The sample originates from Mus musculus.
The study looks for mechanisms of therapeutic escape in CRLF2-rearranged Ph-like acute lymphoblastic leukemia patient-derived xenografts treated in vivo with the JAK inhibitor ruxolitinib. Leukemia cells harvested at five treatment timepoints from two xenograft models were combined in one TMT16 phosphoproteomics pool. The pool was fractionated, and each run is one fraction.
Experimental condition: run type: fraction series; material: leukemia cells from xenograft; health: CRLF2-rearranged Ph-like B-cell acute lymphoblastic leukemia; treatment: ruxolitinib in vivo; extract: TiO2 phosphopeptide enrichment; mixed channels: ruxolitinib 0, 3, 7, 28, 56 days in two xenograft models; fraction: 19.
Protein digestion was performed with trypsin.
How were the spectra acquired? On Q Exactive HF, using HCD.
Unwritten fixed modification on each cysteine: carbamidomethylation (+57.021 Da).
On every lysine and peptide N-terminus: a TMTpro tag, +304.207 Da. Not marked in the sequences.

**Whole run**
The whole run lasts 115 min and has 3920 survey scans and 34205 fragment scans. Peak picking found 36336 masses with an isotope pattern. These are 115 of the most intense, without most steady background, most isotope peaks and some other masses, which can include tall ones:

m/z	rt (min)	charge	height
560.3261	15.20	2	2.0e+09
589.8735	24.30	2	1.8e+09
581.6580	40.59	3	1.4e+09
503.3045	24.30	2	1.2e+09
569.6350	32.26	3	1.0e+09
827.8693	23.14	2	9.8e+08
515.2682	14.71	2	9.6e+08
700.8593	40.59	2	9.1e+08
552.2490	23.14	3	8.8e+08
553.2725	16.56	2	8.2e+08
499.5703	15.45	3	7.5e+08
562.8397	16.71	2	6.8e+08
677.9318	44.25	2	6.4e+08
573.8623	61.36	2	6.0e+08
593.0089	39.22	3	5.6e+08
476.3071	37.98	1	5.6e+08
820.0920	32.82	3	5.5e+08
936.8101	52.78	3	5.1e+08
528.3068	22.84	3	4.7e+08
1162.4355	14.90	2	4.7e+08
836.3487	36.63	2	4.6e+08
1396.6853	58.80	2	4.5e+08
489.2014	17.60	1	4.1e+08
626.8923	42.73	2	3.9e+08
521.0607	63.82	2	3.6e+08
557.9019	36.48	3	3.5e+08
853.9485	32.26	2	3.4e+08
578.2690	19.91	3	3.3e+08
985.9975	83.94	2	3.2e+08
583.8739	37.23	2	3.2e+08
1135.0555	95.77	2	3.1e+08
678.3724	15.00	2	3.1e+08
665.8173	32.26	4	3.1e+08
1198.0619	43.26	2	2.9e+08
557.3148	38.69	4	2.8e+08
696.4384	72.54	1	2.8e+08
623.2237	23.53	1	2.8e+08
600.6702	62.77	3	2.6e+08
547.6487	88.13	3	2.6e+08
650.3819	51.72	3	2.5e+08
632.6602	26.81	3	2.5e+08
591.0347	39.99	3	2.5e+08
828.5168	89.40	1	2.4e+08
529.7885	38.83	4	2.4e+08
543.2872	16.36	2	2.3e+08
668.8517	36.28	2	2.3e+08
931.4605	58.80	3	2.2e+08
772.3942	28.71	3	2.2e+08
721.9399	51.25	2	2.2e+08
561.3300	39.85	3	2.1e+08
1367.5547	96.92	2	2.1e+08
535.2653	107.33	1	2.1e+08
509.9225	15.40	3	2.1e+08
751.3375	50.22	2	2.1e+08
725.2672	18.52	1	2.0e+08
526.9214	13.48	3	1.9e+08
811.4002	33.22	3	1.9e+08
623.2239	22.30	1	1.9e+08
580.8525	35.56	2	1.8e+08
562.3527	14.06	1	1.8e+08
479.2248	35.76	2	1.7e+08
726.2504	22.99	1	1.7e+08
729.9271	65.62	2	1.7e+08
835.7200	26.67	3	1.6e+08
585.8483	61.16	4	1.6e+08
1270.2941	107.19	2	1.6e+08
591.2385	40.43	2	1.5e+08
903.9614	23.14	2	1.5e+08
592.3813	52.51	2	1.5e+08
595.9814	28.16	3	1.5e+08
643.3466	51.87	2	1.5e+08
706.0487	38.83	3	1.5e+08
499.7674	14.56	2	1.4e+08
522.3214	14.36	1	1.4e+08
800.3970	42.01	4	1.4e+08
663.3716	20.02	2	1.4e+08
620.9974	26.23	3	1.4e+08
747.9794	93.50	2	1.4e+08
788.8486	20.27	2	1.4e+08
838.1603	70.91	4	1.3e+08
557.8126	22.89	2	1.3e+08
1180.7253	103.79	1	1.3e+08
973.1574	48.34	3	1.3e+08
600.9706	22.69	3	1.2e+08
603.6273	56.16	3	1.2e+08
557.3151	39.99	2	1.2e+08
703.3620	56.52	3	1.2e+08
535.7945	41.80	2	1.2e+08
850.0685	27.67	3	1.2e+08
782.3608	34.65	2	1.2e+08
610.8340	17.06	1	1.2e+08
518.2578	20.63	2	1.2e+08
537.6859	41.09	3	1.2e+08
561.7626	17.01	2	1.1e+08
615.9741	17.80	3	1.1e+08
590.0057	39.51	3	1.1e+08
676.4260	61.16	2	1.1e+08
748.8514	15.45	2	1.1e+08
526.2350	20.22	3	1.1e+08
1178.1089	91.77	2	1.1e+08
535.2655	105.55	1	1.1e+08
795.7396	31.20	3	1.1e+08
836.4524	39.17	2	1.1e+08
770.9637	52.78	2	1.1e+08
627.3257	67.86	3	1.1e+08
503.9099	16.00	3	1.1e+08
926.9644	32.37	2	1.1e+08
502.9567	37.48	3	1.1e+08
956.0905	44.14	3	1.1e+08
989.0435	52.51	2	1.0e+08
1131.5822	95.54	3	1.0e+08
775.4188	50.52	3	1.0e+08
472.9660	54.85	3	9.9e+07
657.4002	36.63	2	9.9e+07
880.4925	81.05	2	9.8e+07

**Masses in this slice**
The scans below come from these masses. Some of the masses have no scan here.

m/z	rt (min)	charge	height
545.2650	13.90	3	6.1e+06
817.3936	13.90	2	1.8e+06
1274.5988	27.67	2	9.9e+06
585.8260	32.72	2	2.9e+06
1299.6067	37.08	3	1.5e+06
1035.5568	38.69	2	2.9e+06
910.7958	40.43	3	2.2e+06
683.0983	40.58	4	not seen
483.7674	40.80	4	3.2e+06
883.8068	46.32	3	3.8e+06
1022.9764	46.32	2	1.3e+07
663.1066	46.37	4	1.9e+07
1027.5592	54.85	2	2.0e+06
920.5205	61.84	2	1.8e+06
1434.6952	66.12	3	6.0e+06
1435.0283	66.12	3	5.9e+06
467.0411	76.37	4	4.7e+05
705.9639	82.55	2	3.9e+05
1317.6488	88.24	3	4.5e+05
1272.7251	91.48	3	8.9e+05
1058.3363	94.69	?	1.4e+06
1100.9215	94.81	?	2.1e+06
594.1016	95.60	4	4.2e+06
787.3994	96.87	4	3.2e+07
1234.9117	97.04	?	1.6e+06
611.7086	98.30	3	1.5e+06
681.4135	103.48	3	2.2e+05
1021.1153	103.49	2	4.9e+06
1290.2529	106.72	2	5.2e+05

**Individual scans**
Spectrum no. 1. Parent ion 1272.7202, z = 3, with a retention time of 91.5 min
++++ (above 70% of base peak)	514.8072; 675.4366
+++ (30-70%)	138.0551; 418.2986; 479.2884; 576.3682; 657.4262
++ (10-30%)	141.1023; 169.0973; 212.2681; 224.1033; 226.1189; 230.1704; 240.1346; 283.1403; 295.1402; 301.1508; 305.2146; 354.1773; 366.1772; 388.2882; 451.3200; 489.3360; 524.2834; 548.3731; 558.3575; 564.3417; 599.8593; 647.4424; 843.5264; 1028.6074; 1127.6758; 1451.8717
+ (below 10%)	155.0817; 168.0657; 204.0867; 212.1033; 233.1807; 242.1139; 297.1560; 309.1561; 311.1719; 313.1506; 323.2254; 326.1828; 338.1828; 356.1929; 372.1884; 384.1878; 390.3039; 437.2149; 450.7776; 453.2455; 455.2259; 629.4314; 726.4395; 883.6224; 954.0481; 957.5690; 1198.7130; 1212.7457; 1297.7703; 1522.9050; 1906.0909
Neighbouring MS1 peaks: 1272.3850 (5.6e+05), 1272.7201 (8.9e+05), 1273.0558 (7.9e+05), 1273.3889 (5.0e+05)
Ion assignments:
b4: 675.4366
b4-H2O: 657.4262
b3: 576.3682
b1: 418.2986
y1: 451.3200
b3-H2O: 558.3575
b2: 489.3360
y8: 1451.8717
PAGGA internal: 354.1773
tag ion: 305.2146
b9: 1028.6074
PAGG internal: 283.1403
PA internal: 169.0973
a4: 647.4424
PAG internal: 226.1189
b10: 1127.6758
PGS-H2O internal: 224.1033
AAP internal: 240.1346
PA-CO internal: 141.1023
b6: 843.5264
a3: 548.3731
PAGGAV internal: 453.2455
PGSAA internal: 384.1878
a1: 390.3039
y8^2: 726.4395
b11: 1198.7130
PG internal: 155.0817
y14: 1906.0909
y2: 883.6224
y5: 1212.7457
AAPA internal: 311.1719
PAAGSA internal: 455.2259
b8: 957.5690
PGS internal: 242.1139
b12: 1297.7703
AAPG internal: 297.1560
APGS internal: 313.1506
y9: 1522.9050
Possible sequences:
1. LASVPAGGAVAVSAAPGSAAPAAGSAPAAAEEKK with an M+1 precursor | 90%

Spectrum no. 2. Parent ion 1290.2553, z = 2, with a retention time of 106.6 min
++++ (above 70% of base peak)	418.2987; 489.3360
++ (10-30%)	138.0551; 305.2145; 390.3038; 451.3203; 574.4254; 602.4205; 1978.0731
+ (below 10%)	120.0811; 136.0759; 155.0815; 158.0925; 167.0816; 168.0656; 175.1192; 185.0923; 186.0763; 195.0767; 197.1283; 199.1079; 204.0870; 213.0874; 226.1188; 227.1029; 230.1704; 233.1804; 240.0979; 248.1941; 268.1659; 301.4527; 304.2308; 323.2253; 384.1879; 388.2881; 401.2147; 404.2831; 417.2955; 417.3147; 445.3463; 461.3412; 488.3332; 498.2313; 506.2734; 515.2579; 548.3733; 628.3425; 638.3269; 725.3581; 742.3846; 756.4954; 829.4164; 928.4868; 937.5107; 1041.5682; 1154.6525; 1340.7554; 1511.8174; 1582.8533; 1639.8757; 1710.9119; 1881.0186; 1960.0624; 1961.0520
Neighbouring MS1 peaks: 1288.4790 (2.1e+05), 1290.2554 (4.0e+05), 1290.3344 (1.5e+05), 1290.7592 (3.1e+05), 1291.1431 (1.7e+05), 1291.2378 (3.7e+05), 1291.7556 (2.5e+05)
Ion assignments:
b2: 489.3360
b1: 418.2987
b3: 602.4205
a1: 390.3038
tag ion: 305.2145
y20: 1978.0731
a3: 574.4254
y1: 175.1192
y7: 829.4164
a2: 461.3412
y10: 1154.6525
y3: 401.2147
PG internal: 155.0815
y3-NH3: 384.1879
y16: 1639.8757
y8: 928.4868
y20-NH3: 1961.0520
y17: 1710.9119
y4-NH3: 498.2313
y9: 1041.5682
PE internal: 227.1029
y14: 1511.8174
y4: 515.2579
y1-NH3: 158.0925
y12: 1340.7554
y20-H2O: 1960.0624
PE-CO internal: 199.1079
IPG internal: 268.1659
y5: 628.3425
y6: 742.3846
y6-NH3: 725.3581
y19: 1881.0186
y15: 1582.8533
b5: 756.4954
Possible sequences:
1. IAIPGLAGAGNSVLLVSNLNPER | 90%

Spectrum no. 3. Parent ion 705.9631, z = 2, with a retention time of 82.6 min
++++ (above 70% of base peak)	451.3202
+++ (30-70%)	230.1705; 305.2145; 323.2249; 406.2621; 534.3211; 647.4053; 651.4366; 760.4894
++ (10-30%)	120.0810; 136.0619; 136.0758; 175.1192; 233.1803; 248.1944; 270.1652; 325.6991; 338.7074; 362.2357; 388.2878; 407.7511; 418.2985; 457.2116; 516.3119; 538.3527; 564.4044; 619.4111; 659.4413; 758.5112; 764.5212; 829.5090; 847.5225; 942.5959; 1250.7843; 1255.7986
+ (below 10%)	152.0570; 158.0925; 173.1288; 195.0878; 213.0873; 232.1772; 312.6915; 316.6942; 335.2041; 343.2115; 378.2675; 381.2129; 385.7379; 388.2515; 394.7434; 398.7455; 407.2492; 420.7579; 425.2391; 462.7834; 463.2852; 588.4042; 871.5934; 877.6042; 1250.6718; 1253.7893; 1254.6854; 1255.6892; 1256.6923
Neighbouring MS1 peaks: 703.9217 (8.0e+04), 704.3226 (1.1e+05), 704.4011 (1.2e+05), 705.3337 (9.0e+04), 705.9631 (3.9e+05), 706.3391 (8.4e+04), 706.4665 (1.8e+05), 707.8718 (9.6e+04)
Ion assignments:
y1: 451.3202
b2: 534.3211
b3: 647.4053
tag ion: 305.2145
y3: 651.4366
b4: 760.4894
b1: 406.2621
y2: 564.4044
y4: 764.5212
b5: 847.5225
a3: 619.4111
b5-H2O: 829.5090
b6-H2O: 942.5959
b2-H2O: 516.3119
a1: 378.2675
y5: 877.6042
Possible sequences:
1. TQILSIK | 99%

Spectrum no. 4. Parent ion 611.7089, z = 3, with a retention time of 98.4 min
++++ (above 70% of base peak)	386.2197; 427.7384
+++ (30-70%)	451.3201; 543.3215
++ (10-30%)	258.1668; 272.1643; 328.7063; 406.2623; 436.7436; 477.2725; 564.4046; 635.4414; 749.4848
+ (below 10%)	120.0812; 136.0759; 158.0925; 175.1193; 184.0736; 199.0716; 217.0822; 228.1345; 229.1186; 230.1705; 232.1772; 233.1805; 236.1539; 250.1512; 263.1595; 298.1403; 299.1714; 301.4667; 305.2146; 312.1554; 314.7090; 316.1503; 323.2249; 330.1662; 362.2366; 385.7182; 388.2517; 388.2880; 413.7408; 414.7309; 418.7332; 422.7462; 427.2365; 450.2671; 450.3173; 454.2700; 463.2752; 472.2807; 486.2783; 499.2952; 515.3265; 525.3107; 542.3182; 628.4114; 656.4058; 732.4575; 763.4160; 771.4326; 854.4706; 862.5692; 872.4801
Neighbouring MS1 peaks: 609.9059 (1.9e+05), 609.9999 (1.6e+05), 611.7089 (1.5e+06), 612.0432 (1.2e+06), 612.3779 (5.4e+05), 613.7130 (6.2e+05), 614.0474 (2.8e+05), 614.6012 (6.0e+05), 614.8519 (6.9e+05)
Ion assignments:
b5-H2O^2: 427.7384
b4^2: 386.2197
b2: 543.3215
y1: 451.3201
b2^2: 272.1643
b5^2: 436.7436
y2: 564.4046
b3^2: 328.7063
b1: 406.2623
y3: 635.4414
y4: 749.4848
b6-H2O^2: 477.2725
tag ion: 305.2146
a2: 515.3265
b6^2: 486.2783
b3: 656.4058
IDT-H2O internal: 312.1554
b2-H2O: 525.3107
b4: 771.4326
y5: 862.5692
IN internal: 228.1345
DT internal: 217.0822
INA internal: 299.1714
y4-NH3: 732.4575
b5-H2O: 854.4706
ID internal: 229.1186
b2-H2O^2: 263.1595
a3: 628.4114
DTV-H2O internal: 298.1403
DT-H2O internal: 199.0716
IDT internal: 330.1662
b5: 872.4801
DTV internal: 316.1503
Possible sequences:
1. THIDTVINALK | 99%

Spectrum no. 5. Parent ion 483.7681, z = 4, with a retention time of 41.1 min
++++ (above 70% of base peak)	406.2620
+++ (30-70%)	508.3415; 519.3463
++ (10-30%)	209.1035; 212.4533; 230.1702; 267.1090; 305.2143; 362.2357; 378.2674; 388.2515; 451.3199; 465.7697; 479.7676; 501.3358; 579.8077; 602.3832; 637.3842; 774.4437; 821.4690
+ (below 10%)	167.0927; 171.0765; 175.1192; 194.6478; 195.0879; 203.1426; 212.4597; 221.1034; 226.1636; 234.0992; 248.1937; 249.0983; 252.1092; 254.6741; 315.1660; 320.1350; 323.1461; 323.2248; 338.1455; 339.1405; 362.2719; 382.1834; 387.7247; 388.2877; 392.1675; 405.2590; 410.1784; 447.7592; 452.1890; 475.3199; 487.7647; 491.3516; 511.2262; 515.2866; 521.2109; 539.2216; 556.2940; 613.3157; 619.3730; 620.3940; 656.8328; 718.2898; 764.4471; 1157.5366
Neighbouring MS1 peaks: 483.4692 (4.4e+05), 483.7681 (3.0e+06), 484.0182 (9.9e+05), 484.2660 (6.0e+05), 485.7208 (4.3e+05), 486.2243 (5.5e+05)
Ion assignments:
b1: 406.2620
y2: 508.3415
b2: 519.3463
tag ion: 305.2143
y3: 637.3842
y1: 451.3199
b7^2: 479.7676
b3-H2O: 602.3832
b6: 821.4690
b9^2: 579.8077
a1: 378.2674
b2-H2O: 501.3358
y4: 774.4437
EH internal: 267.1090
HA internal: 209.1035
a2: 491.3516
y1^2: 226.1636
HAE internal: 338.1455
EH-H2O internal: 249.0983
HAE-H2O internal: 320.1350
y10^2: 656.8328
SGGH internal: 339.1405
y4^2: 387.7247
b8^2: 515.2866
y7^2: 556.2940
y2^2: 254.6741
GGH internal: 252.1092
b3: 620.3940
GH internal: 195.0879
y3-H2O: 619.3730
GGHA internal: 323.1461
y9^2: 613.3157
y6^2: 487.7647
b5: 764.4471
GH-CO internal: 167.0927
Possible sequences:
1. TLTSGGHAEHEGK | 99%

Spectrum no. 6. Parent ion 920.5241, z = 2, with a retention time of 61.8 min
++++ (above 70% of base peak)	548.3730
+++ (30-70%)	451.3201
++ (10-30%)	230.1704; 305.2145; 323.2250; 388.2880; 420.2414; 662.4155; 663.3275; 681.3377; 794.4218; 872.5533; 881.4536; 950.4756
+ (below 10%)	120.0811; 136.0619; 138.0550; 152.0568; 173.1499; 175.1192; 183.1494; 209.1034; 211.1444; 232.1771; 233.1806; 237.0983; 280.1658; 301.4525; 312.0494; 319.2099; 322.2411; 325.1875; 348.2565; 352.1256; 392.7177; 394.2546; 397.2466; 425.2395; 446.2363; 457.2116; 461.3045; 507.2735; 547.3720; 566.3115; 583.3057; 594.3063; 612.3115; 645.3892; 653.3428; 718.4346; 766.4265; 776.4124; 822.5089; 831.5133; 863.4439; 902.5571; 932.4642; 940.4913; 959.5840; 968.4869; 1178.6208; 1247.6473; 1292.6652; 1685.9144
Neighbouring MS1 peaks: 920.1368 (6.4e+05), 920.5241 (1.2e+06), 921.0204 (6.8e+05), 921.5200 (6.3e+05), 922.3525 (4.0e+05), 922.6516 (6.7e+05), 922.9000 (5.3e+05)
Ion assignments:
y2: 548.3730
y1: 451.3201
tag ion: 305.2145
b1: 420.2414
b4: 681.3377
b5: 794.4218
b7-H2O: 950.4756
b6: 881.4536
y3: 662.4155
b4-H2O: 663.3275
y5: 872.5533
b10: 1292.6652
b7: 968.4869
b3: 594.3063
b6-H2O: 863.4439
a5: 766.4265
b5-H2O: 776.4124
b2: 507.2735
a4: 653.3428
a7: 940.4913
b9: 1178.6208
PLN internal: 325.1875
y3-NH3: 645.3892
y6: 959.5840
a3: 566.3115
PL internal: 211.1444
PL-CO internal: 183.1494
Possible sequences:
1. DSSSLSSPLNPK | 99%

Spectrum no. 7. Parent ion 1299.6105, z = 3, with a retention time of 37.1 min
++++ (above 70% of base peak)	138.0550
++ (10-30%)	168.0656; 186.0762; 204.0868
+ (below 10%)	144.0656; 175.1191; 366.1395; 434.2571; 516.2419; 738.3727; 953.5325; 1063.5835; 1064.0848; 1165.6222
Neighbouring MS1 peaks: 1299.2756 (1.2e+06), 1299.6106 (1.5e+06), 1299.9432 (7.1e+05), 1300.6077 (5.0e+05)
Ion assignments: none
Possible sequences: no confident match

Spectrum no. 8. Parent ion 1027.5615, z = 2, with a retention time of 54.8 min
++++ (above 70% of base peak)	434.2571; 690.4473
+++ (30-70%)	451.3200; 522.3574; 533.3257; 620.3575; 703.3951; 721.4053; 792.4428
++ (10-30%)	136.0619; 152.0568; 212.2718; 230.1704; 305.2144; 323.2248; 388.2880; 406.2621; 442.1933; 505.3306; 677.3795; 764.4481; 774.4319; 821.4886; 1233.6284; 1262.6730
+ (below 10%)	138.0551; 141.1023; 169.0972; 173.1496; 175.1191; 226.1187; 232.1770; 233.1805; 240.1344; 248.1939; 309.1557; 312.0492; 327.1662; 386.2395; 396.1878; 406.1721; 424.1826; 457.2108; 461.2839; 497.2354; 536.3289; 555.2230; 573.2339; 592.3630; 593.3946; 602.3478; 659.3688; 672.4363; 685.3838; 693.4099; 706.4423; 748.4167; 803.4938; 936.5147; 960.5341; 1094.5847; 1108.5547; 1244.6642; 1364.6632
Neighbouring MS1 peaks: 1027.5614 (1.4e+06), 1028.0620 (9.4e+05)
Ion assignments:
b1: 434.2571
y4: 690.4473
y1: 451.3200
b5: 792.4428
b2: 533.3257
y2: 522.3574
b4: 721.4053
b4-H2O: 703.3951
b3: 620.3575
y5: 821.4886
tag ion: 305.2144
b5-H2O: 774.4319
y10: 1262.6730
PAGTD internal: 442.1933
a1: 406.2621
a2: 505.3306
b10: 1233.6284
a5: 764.4481
a4: 693.4099
b3-H2O: 602.3478
y8: 1094.5847
y3: 593.3946
AP internal: 169.0972
b7: 960.5341
PAG internal: 226.1187
y6: 936.5147
AP-CO internal: 141.1023
b11: 1364.6632
a3: 592.3630
PAGTDM internal: 573.2339
APA internal: 240.1344
PAGT internal: 327.1662
y4-H2O: 672.4363
y10-H2O: 1244.6642
Possible sequences:
1. EVSTAPAGTDMPAAK | 99%

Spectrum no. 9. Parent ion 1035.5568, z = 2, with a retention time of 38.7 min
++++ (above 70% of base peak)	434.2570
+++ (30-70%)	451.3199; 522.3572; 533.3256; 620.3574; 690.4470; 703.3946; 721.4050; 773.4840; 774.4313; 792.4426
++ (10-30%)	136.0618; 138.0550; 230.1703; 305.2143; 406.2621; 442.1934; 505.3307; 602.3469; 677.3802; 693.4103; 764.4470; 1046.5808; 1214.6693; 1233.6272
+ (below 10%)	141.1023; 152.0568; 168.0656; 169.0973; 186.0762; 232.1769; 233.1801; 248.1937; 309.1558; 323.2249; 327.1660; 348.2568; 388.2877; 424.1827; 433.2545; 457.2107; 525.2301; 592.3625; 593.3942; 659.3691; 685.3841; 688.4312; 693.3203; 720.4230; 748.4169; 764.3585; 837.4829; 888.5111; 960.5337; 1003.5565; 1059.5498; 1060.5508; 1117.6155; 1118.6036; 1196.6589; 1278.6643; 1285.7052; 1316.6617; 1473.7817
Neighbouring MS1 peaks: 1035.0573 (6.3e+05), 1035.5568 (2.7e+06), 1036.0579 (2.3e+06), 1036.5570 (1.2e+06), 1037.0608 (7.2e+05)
Against scan 8, the neutral mass is about 15.99 Da heavier. Shared peaks include that scan's b4, b5, b7, b10, y1, y2, y3 and y4. Shifted by that mass: that scan's y5 to 837.4829, y10 to 1278.6643.
Ion assignments:
b1: 434.2570
y4: 690.4470
y1: 451.3199
b5: 792.4426
b2: 533.3256
y5-CH4SO: 773.4840
b4: 721.4050
y2: 522.3572
b3: 620.3574
b4-H2O: 703.3946
b5-H2O: 774.4313
y10-CH4SO: 1214.6693
a1: 406.2621
tag ion: 305.2143
a2: 505.3307
b10: 1233.6272
a5: 764.4470
a4: 693.4103
b3-H2O: 602.3469
PAGTD internal: 442.1934
y8-CH4SO: 1046.5808
y3: 593.3942
y6-CH4SO: 888.5111
b7: 960.5337
a3: 592.3625
y5: 837.4829
AP internal: 169.0973
AP-CO internal: 141.1023
p-CH4SO^2: 1003.5565
y11-CH4SO: 1285.7052
b11-CH4SO: 1316.6617
y13-CH4SO: 1473.7817
y9-CH4SO: 1117.6155
b9: 1118.6036
PAGT internal: 327.1660
y10: 1278.6643
Possible sequences:
1. EVSTAPAGTDM[+15.9949]PAAK | 99%

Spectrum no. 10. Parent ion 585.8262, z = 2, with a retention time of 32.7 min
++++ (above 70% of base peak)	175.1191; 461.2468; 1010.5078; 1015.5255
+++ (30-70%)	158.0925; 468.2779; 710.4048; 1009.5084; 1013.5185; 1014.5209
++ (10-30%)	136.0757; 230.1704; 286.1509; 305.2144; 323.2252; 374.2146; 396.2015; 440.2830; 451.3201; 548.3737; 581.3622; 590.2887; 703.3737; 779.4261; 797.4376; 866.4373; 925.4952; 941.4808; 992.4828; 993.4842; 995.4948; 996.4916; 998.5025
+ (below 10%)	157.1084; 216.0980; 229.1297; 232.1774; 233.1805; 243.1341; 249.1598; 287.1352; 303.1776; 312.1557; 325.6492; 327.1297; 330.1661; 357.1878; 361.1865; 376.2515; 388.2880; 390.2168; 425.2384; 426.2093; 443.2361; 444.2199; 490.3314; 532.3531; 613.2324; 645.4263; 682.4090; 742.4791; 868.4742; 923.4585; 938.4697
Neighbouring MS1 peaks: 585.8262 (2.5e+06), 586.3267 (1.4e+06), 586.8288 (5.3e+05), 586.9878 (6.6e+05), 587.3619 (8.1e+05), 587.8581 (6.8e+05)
Ion assignments:
y5: 461.2468
y1: 175.1191
b1: 468.2779
y1-NH3: 158.0925
b3: 710.4048
b2: 581.3622
y3-NH3: 286.1509
tag ion: 305.2144
b4: 797.4376
y7: 703.3737
a1: 440.2830
b4-H2O: 779.4261
y4: 374.2146
imm(Y): 136.0757
b6: 925.4952
y6: 590.2887
y5-NH3: 444.2199
y3: 303.1776
y2-NH3: 229.1297
IE internal: 243.1341
SAG internal: 216.0980
y5-H2O: 443.2361
y4-NH3: 357.1878
y1-H2O: 157.1084
y6-NH3^2: 287.1352
b5: 868.4742
IES-H2O internal: 312.1557
IES internal: 330.1661
a3: 682.4090
Possible sequences:
1. YIESAGAR | 99%

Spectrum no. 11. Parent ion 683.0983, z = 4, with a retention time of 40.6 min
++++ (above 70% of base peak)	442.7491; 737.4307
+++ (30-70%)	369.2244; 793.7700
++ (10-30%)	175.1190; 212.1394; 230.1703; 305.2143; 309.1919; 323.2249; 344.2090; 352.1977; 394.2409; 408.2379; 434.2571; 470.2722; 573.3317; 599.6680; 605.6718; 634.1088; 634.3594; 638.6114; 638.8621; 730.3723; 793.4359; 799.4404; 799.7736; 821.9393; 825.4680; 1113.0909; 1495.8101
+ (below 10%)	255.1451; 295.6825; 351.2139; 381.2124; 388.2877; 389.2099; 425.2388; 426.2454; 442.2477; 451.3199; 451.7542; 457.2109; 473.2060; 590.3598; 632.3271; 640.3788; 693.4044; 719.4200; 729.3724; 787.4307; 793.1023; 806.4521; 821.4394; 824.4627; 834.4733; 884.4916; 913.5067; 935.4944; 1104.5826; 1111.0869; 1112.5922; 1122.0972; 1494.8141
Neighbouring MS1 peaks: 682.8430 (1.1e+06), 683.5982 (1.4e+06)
Ion assignments:
b5-H3PO4^2: 442.7491
y7: 737.4307
y3: 369.2244
y3-NH3: 352.1977
y1: 175.1190
y13-H3PO4^2: 825.4680
y4: 470.2722
b3^2: 344.2090
b2-NH3: 573.3317
tag ion: 305.2143
b1: 434.2571
b4^2: 408.2379
b5-H3PO4: 884.4916
y8-H3PO4: 806.4521
y2-NH3: 255.1451
b2^2: 295.6825
y3-H2O: 351.2139
y9-H3PO4: 935.4944
y7-H2O: 719.4200
y6: 640.3788
b2: 590.3598
Possible sequences:
1. ERPQS[+79.9663]PGKQES[+79.9663]PGITPPR | 99%

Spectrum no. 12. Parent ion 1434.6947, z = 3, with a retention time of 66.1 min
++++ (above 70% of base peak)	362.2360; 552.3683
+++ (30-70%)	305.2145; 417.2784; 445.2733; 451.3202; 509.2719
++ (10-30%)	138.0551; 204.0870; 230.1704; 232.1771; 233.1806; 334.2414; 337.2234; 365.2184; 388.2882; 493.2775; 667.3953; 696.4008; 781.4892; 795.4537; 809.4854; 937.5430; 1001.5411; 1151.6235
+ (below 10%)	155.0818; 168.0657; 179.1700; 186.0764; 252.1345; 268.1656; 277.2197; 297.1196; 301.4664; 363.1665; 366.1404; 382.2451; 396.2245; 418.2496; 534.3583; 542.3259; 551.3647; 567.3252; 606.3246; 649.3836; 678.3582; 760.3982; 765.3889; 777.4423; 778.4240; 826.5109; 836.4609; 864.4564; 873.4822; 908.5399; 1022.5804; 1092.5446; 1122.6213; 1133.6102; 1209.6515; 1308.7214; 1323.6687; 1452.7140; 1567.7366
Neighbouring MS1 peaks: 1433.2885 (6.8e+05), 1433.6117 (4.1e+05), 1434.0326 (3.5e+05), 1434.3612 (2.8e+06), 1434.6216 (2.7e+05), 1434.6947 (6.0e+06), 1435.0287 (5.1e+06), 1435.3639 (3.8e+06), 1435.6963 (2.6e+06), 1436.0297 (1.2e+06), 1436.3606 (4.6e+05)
Ion assignments:
y2: 552.3683
b1: 362.2360
b2: 509.2719
b2-CH4SO: 445.2733
y1: 451.3202
tag ion: 305.2145
y3: 667.3953
y4: 795.4537
b7-CH4SO: 937.5430
b6-CH4SO: 809.4854
b5-CH4SO: 696.4008
PPGLQ internal: 493.2775
y7: 1151.6235
PPGL internal: 365.2184
a1: 334.2414
b7: 1001.5411
PG internal: 155.0818
y10: 1452.7140
y6: 1022.5804
b6: 873.4822
y5: 908.5399
b9-CH4SO: 1122.6213
y4-NH3: 778.4240
PPG internal: 252.1345
b5: 760.3982
PGL internal: 268.1656
y7-H2O: 1133.6102
b3-CH4SO: 542.3259
b3: 606.3246
y9: 1323.6687
y2-H2O: 534.3583
b11-CH4SO: 1308.7214
b10-CH4SO: 1209.6515
y14-H3PO4^2: 1092.5446
PGLQ internal: 396.2245
y4-H2O: 777.4423
y3-H2O: 649.3836
y11: 1567.7366
Possible sequences:
1. GM[+15.9949]PPGLQGQSVSSGSSEIKS[+79.9663]DDEGDENLQDTK with an M+1 precursor | 40%
2. GM[+15.9949]PPGLQGQS[+79.9663]VSSGSSEIKSDDEGDENLQDTK with an M+1 precursor | 20%
3. GM[+15.9949]PPGLQGQSVS[+79.9663]SGSSEIKSDDEGDENLQDTK with an M+1 precursor | 10%
4. GM[+15.9949]PPGLQGQSVSS[+79.9663]GSSEIKSDDEGDENLQDTK with an M+1 precursor | 10%
The doubt is over which residue is modified.

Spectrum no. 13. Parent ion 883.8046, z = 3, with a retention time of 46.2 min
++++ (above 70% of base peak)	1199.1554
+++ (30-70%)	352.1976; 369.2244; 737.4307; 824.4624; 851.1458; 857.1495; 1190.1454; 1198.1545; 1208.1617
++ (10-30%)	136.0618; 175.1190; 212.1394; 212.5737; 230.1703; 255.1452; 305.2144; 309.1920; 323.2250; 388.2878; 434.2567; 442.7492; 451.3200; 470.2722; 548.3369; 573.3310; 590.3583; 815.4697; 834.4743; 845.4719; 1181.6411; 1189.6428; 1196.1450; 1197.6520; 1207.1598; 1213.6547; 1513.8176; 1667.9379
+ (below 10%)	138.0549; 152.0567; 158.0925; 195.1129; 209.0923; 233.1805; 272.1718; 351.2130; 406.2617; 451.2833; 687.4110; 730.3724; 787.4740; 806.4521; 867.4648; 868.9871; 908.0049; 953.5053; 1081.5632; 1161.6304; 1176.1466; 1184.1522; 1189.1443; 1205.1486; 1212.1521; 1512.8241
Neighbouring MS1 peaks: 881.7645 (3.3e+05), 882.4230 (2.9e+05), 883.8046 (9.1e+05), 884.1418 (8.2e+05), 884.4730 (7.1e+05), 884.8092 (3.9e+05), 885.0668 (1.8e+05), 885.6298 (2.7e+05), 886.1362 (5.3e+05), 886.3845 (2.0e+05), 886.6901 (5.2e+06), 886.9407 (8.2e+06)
Compared with scan 11, this peptide measures about 79.97 Da lighter. Recurring here: scan 11's b1, b2, y1, y3, y4 and y7.
Ion assignments:
p-H3PO4^3: 851.1458
y3: 369.2244
y8: 824.4624
y7: 737.4307
y3-NH3: 352.1976
y1: 175.1190
b5-H3PO4^2: 442.7492
y13^2: 834.4743
b2: 590.3583
tag ion: 305.2144
y13: 1667.9379
b1: 434.2567
y4: 470.2722
y2-NH3: 255.1452
b2-NH3: 573.3310
b4: 815.4697
y10: 1081.5632
y3-H2O: 351.2130
y9: 953.5053
a4: 787.4740
a1: 406.2617
PP internal: 195.1129
b11-H3PO4^2: 908.0049
y8-H2O: 806.4521
y1-NH3: 158.0925
y14-H3PO4^2: 868.9871
y2: 272.1718
b3: 687.4110
Possible sequences:
1. ERPQS[+79.9663]PGKQESPGITPPR | 99%

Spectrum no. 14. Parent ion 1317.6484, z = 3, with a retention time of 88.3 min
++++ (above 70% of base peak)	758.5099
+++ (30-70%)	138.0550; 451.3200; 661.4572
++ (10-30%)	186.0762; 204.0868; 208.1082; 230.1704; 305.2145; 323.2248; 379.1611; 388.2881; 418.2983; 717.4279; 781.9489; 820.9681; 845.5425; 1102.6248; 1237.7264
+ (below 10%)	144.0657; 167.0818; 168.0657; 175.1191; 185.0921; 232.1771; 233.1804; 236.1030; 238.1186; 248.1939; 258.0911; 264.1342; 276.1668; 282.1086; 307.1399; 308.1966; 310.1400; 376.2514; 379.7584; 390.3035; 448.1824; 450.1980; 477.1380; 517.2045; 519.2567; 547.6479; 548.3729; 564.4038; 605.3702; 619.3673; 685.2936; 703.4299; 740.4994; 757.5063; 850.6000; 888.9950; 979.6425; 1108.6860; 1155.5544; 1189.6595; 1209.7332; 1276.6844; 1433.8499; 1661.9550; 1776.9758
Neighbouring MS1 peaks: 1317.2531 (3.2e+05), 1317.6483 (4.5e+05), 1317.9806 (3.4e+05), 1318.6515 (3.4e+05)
Ion assignments:
y4: 758.5099
y1: 451.3200
y3: 661.4572
y7: 1102.6248
tag ion: 305.2145
b5: 1237.7264
b8^2: 781.9489
y5: 845.5425
b7^2: 717.4279
b1: 418.2983
b4: 1108.6860
y4^2: 379.7584
b2: 850.6000
y2: 564.4038
SP-H2O internal: 167.0818
b5^2: 619.3673
b10^2: 888.9950
a1: 390.3035
y8: 1189.6595
b10: 1776.9758
b3: 979.6425
PPL internal: 308.1966
y9: 1276.6844
S[+79.9663]PPD internal: 477.1380
SP internal: 185.0921
PPD internal: 310.1400
a5: 1209.7332
b7: 1433.8499
y4-H2O: 740.4994
b9: 1661.9550
PC internal: 258.0911
Possible sequences:
1. IKEEEPVEVDSS[+79.9663]PPDS[+79.9663]PASSPCSPPLK | 65%
2. IKEEEPVEVDS[+79.9663]S[+79.9663]PPDSPASSPCSPPLK | 15%
3. IKEEEPVEVDS[+79.9663]SPPDS[+79.9663]PASSPCSPPLK | 15%
The doubt is over which residue is modified.

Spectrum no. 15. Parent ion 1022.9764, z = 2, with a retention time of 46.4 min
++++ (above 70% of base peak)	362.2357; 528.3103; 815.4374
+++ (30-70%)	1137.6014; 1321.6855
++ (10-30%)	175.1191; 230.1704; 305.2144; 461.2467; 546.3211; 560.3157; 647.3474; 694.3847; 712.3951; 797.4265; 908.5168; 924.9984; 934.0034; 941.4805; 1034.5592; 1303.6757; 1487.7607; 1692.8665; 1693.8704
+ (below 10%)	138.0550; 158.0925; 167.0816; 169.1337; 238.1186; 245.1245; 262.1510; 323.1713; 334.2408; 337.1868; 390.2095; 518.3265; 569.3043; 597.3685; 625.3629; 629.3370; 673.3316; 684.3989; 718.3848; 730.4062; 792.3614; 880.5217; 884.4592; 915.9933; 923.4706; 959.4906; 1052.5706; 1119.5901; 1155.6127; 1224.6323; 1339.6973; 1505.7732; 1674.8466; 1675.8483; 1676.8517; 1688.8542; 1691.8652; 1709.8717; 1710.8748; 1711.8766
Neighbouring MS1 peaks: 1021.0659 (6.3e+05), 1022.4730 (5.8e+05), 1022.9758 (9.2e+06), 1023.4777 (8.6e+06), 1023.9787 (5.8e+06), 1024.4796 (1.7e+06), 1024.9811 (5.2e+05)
Ion assignments:
b3-H3PO4: 528.3103
y8: 815.4374
b1: 362.2357
y14-H3PO4: 1321.6855
y12-H3PO4: 1137.6014
y10-H3PO4: 941.4805
b5-H3PO4: 712.3951
y4: 461.2467
tag ion: 305.2144
y6: 647.3474
y8-H2O: 797.4265
y1: 175.1191
y5: 560.3157
b7-H3PO4: 908.5168
y2: 262.1510
y9-H3PO4: 884.4592
a1: 334.2408
y3: 390.2095
y13-H3PO4: 1224.6323
b5-H2O: 792.3614
y1-NH3: 158.0925
y2-NH3: 245.1245
y6-H2O: 629.3370
b4-H3PO4: 625.3629
y12-H3PO4^2: 569.3043
y7: 718.3848
Possible sequences:
1. GPS[+79.9663]PSPVGS[+79.9663]PASVAQSR | 95%

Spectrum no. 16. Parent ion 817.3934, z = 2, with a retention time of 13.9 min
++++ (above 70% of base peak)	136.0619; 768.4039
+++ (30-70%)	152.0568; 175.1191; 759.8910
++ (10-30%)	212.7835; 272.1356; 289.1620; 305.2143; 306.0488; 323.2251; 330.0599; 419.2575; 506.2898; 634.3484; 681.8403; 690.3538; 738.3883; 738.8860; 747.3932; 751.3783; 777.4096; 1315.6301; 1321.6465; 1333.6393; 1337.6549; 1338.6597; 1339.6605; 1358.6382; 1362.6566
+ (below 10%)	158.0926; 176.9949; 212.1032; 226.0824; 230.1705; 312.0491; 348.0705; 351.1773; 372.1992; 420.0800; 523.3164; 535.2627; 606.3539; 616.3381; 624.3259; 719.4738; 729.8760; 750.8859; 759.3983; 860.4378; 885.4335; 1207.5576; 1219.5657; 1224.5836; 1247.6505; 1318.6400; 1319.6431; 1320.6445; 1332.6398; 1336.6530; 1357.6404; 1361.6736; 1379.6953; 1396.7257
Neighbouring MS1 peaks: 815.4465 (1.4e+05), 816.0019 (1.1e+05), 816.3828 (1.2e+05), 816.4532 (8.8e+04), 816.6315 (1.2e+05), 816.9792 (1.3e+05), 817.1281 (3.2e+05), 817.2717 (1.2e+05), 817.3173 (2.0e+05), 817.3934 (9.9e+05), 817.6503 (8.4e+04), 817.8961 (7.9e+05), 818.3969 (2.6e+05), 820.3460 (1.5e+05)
Ion assignments:
p-H3PO4^2: 768.4039
y1: 175.1191
b3: 634.3484
b1: 419.2575
y2: 289.1620
y2-NH3: 272.1356
b2: 506.2898
tag ion: 305.2143
y4-H3PO4: 535.2627
b8-H3PO4: 1247.6505
a3: 606.3539
b3-H2O: 616.3381
y3-H3PO4: 372.1992
b8-H3PO4^2: 624.3259
y1-NH3: 158.0926
Possible sequences:
1. NSQPNRYT[+79.9663]NR | 99%

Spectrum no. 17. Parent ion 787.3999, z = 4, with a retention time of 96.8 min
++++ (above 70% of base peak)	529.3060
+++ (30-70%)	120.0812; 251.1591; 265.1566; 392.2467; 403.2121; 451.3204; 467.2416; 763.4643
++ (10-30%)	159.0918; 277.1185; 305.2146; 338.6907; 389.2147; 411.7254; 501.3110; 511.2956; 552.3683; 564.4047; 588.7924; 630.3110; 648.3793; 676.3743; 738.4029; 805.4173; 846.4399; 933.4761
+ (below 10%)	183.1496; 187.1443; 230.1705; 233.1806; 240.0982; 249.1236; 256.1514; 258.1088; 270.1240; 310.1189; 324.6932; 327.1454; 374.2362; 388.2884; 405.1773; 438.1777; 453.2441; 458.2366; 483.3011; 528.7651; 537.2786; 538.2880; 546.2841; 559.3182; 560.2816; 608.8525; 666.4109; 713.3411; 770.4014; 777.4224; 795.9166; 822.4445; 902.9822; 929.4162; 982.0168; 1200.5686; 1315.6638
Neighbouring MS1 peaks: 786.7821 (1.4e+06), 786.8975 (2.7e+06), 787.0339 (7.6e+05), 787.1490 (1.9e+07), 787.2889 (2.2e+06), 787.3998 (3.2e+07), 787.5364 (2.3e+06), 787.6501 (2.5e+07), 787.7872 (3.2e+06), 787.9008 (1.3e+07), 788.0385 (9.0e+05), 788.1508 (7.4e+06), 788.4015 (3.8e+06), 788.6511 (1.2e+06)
Ion assignments:
b2: 529.3060
b5^2: 467.2416
imm(F): 120.0812
b4^2: 403.2121
b2^2: 265.1566
y4: 763.4643
b1: 392.2467
y1: 451.3204
b4: 805.4173
b3^2: 338.6907
imm(W): 159.0918
a2: 501.3110
b3: 676.3743
y10-CH4SO^2: 738.4029
b7^2: 588.7924
b2-H2O: 511.2956
b5: 933.4761
b8-H2O^2: 630.3110
a3: 648.3793
FE internal: 277.1185
tag ion: 305.2146
y2: 552.3683
FEQ internal: 405.1773
b6^2: 560.2816
a4: 777.4224
y10^2: 770.4014
FE-CO internal: 249.1236
EQ-H2O internal: 240.0982
EQ internal: 258.1088
b2-H2O^2: 256.1514
y3: 666.4109
b5-H2O^2: 458.2366
Possible sequences:
1. SHFEQWGTLTDCVVM[+15.9949]RDPNTK with an M+1 precursor | 99%

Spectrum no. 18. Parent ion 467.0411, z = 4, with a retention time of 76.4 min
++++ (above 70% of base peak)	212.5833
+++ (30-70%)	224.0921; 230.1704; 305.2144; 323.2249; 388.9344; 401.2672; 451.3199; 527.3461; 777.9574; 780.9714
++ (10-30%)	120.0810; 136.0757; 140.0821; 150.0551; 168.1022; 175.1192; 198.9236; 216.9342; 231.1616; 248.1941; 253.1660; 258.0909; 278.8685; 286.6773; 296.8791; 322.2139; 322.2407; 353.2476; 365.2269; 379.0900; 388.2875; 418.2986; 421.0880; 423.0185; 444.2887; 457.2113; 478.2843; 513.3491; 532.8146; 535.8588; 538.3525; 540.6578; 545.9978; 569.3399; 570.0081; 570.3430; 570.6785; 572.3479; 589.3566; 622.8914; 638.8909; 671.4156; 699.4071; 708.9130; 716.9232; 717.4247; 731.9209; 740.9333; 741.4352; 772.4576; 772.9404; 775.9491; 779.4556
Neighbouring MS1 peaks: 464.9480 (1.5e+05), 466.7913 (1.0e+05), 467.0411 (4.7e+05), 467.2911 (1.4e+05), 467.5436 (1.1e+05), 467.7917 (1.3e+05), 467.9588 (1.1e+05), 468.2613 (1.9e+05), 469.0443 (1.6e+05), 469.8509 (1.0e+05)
Ion assignments:
y1: 451.3199
tag ion: 305.2144
b4^2: 401.2672
b6-NH3^2: 527.3461
y2: 538.3525
b2-NH3^2: 286.6773
b2-NH3: 572.3479
y6^2: 532.8146
b1^2: 231.1616
y7^2: 589.3566
y8^2: 638.8909
b9-NH3^2: 699.4071
b3-NH3: 671.4156
b6^2: 535.8588
Possible sequences:
1. RQVLIRPCSK | 99%

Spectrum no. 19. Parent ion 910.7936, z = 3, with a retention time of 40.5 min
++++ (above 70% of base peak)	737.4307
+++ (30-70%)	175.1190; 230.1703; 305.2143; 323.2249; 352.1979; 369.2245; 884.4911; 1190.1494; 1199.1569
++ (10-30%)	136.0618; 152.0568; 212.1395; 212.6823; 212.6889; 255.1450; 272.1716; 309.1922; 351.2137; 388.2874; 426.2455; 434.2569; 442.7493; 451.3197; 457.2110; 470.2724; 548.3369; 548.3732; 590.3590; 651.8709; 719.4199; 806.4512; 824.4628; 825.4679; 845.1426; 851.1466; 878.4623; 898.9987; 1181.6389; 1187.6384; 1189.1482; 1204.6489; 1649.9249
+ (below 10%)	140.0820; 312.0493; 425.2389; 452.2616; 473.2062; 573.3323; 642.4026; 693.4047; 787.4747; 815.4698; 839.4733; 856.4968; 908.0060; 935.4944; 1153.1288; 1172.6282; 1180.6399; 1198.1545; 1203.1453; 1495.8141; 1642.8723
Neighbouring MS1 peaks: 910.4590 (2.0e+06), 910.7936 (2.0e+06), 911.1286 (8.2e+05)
Ion assignments:
y7: 737.4307
y3: 369.2245
b5-H3PO4: 884.4911
y1: 175.1190
y3-NH3: 352.1979
tag ion: 305.2143
y4: 470.2724
b5-H3PO4^2: 442.7493
y13-H3PO4^2: 825.4679
b2: 590.3590
y8-H3PO4: 806.4512
y2: 272.1716
y2-NH3: 255.1450
y3-H2O: 351.2137
b1: 434.2569
y13-H3PO4: 1649.9249
y7-H2O: 719.4199
b2-NH3: 573.3323
b4: 815.4698
y9-H3PO4: 935.4944
y4-H2O: 452.2616
a4: 787.4747
Possible sequences:
1. ERPQS[+79.9663]PGKQES[+79.9663]PGITPPR with an M+1 precursor | 98%

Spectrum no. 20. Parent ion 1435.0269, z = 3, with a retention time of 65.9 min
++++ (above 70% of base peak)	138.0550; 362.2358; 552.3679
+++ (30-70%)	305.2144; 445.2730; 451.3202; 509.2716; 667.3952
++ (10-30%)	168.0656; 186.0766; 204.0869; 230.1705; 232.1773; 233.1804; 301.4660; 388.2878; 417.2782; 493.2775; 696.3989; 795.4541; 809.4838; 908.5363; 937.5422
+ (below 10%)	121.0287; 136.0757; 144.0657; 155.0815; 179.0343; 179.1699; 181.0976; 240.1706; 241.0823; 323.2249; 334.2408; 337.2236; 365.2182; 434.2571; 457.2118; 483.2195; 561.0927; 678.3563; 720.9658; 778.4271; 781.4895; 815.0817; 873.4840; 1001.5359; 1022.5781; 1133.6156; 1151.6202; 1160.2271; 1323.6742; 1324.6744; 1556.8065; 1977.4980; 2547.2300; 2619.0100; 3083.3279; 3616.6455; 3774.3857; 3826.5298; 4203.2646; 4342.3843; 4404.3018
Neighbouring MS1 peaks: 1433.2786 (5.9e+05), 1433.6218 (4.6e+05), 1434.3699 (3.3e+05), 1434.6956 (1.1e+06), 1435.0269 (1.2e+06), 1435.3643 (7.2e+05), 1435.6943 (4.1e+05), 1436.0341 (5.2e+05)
Ion assignments:
b1: 362.2358
y2: 552.3679
b2-CH4SO: 445.2730
b2: 509.2716
tag ion: 305.2144
y1: 451.3202
y3: 667.3952
y4: 795.4541
b7-CH4SO: 937.5422
b6-CH4SO: 809.4838
b5-CH4SO: 696.3989
PPGLQ internal: 493.2775
y5: 908.5363
y7: 1151.6202
PG internal: 155.0815
y7-H2O: 1133.6156
y9 13C: 1324.6744
b6: 873.4840
y4-NH3: 778.4271
b7: 1001.5359
PPGL internal: 365.2182
b29-H2O: 3616.6455
a1: 334.2408
y6: 1022.5781
y9: 1323.6742
Possible sequences:
1. GM[+15.9949]PPGLQGQS[+79.9663]VSSGSSEIKSDDEGDENLQDTK with an M+2 precursor | 25%
2. GM[+15.9949]PPGLQGQSVSSGSSEIKS[+79.9663]DDEGDENLQDTK with an M+2 precursor | 15%
3. GM[+15.9949]PPGLQGQSVS[+79.9663]SGSSEIKSDDEGDENLQDTK with an M+2 precursor | 15%
4. GM[+15.9949]PPGLQGQSVSS[+79.9663]GSSEIKSDDEGDENLQDTK with an M+2 precursor | 10%
The doubt is over which residue is modified.

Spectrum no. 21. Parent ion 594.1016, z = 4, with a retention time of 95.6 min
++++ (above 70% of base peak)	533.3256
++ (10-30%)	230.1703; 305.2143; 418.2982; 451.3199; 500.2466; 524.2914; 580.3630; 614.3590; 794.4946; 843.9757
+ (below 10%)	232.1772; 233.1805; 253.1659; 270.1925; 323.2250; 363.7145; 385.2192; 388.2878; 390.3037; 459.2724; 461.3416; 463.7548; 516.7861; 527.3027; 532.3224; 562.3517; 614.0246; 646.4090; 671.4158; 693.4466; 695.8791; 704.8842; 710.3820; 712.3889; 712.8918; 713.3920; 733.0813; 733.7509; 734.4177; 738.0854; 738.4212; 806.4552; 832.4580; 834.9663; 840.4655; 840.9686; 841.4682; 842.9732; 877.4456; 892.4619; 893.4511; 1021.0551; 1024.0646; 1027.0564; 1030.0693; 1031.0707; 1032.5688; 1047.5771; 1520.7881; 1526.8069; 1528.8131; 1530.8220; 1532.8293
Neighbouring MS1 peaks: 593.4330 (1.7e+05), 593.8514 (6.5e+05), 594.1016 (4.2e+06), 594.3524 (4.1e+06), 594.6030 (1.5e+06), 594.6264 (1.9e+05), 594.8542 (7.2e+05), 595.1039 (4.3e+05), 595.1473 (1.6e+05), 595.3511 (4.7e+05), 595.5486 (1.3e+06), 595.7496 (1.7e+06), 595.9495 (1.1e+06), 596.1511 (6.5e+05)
Ion assignments:
b2: 533.3256
y10^3: 614.3590
y1: 451.3199
y4: 794.4946
y2: 580.3630
DLRD internal: 500.2466
tag ion: 305.2143
b1: 418.2982
b6^2: 516.7861
b9^2 13C: 841.4682
b9^2: 840.9686
b6: 1032.5688
b8^3: 527.3027
y3: 693.4466
a1: 390.3037
y6^2: 671.4158
y2-H2O: 562.3517
b5^2: 459.2724
DLR internal: 385.2192
b9-NH3^2: 832.4580
LR internal: 270.1925
b3: 646.4090
Possible sequences:
1. LDLRDDKDTIEK | 99%

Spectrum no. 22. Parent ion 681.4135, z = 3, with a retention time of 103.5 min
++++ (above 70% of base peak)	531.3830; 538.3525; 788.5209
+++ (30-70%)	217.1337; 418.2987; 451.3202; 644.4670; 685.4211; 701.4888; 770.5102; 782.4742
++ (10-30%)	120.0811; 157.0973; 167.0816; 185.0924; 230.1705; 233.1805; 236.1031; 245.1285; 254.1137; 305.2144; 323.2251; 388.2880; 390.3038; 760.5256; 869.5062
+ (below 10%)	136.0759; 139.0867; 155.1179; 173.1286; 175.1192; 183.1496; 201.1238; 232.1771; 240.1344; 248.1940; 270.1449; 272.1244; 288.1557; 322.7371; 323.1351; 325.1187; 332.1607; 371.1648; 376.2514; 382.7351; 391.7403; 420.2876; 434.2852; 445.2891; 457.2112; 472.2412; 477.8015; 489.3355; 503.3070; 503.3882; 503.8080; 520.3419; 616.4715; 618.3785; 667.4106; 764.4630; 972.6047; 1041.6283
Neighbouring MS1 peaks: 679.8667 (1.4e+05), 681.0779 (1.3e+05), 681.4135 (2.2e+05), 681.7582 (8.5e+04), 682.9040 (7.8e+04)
Ion assignments:
y2: 538.3525
b5: 788.5209
b2: 531.3830
b1: 418.2987
y4: 782.4742
b3: 644.4670
b4: 701.4888
y1: 451.3202
PF-CO internal: 217.1337
b5-H2O: 770.5102
y3: 685.4211
SPS-H2O internal: 254.1137
imm(F): 120.0811
tag ion: 305.2144
SP-CO internal: 157.0973
SP-H2O internal: 167.0816
SP internal: 185.0924
a5: 760.5256
a1: 390.3038
PF internal: 245.1285
y5: 869.5062
SL internal: 201.1238
y4^2: 391.7403
SL-CO internal: 173.1286
b8-H2O: 1041.6283
SPS internal: 272.1244
SSL internal: 288.1557
y4-H2O^2: 382.7351
a2: 503.3882
y2-H2O: 520.3419
SPF internal: 332.1607
y3-H2O: 667.4106
PSSLS internal: 472.2412
b7: 972.6047
a3: 616.4715
y4-H2O: 764.4630
SSL-H2O internal: 270.1449
Possible sequences:
1. LLLGSPSSLSPFSK with an M+1 precursor | 99%

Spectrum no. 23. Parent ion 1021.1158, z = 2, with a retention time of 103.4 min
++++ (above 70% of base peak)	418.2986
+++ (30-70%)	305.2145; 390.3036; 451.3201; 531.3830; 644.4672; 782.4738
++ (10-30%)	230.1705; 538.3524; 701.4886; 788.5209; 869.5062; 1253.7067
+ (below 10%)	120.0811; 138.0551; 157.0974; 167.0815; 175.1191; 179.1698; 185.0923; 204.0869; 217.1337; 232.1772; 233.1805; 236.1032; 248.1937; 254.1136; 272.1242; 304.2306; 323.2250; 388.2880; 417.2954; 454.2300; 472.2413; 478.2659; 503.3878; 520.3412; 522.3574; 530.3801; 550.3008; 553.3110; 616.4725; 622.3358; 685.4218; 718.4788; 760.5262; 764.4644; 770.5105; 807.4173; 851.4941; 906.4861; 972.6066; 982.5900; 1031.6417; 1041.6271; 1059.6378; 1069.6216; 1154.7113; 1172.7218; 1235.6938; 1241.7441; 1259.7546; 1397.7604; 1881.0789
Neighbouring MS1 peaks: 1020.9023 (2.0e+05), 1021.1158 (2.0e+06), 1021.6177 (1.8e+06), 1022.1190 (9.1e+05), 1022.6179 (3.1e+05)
Ion assignments:
b1: 418.2986
b2: 531.3830
y4: 782.4738
a1: 390.3036
tag ion: 305.2145
y1: 451.3201
b3: 644.4672
y2: 538.3524
b5: 788.5209
b4: 701.4886
y5: 869.5062
y9: 1253.7067
a5: 760.5262
a2: 503.3878
b5-H2O: 770.5105
a3: 616.4725
b8-H2O: 1041.6271
y3: 685.4218
y7: 1069.6216
SPS-H2O internal: 254.1136
b10: 1259.7546
b8: 1059.6378
imm(F): 120.0811
y11: 1397.7604
b9-H2O: 1154.7113
y6: 982.5900
y4-H2O: 764.4644
SP internal: 185.0923
SP-H2O internal: 167.0815
b9: 1172.7218
b10-H2O: 1241.7441
b7: 972.6066
PSSLS internal: 472.2413
y9-H2O: 1235.6938
y5-H2O: 851.4941
y2-H2O: 520.3412
SP-CO internal: 157.0974
SPS internal: 272.1242
a8: 1031.6417
Possible sequences:
1. LLLGSPSSLSPFSK | 99%

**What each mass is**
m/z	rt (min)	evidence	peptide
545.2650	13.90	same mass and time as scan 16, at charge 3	NSQPNRYT[+79.9663]NR
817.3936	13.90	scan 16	NSQPNRYT[+79.9663]NR
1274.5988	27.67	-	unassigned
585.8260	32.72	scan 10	YIESAGAR
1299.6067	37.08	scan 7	unassigned
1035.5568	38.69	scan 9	EVSTAPAGTDM[+15.9949]PAAK
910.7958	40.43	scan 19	ERPQS[+79.9663]PGKQES[+79.9663]PGITPPR with an M+1 precursor
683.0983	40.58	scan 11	ERPQS[+79.9663]PGKQES[+79.9663]PGITPPR
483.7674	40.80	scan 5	TLTSGGHAEHEGK
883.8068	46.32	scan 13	ERPQS[+79.9663]PGKQESPGITPPR
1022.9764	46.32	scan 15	GPS[+79.9663]PSPVGS[+79.9663]PASVAQSR
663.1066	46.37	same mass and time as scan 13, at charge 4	ERPQS[+79.9663]PGKQESPGITPPR
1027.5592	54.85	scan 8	EVSTAPAGTDMPAAK
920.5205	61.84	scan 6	DSSSLSSPLNPK
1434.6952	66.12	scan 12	GM[+15.9949]PPGLQGQSVSSGSSEIKS[+79.9663]DDEGDENLQDTK with an M+1 precursor (only a guess)
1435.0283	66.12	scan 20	GM[+15.9949]PPGLQGQS[+79.9663]VSSGSSEIKSDDEGDENLQDTK with an M+2 precursor (only a guess)
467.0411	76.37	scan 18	RQVLIRPCSK
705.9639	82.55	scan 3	TQILSIK
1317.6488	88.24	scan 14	IKEEEPVEVDSS[+79.9663]PPDS[+79.9663]PASSPCSPPLK (site uncertain)
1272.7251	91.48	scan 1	LASVPAGGAVAVSAAPGSAAPAAGSAPAAAEEKK with an M+1 precursor
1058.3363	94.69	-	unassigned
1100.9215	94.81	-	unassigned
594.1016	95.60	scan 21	LDLRDDKDTIEK
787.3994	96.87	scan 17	SHFEQWGTLTDCVVM[+15.9949]RDPNTK with an M+1 precursor
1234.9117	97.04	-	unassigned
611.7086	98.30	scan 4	THIDTVINALK
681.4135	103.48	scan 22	LLLGSPSSLSPFSK with an M+1 precursor
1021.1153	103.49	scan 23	LLLGSPSSLSPFSK
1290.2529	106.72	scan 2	IAIPGLAGAGNSVLLVSNLNPER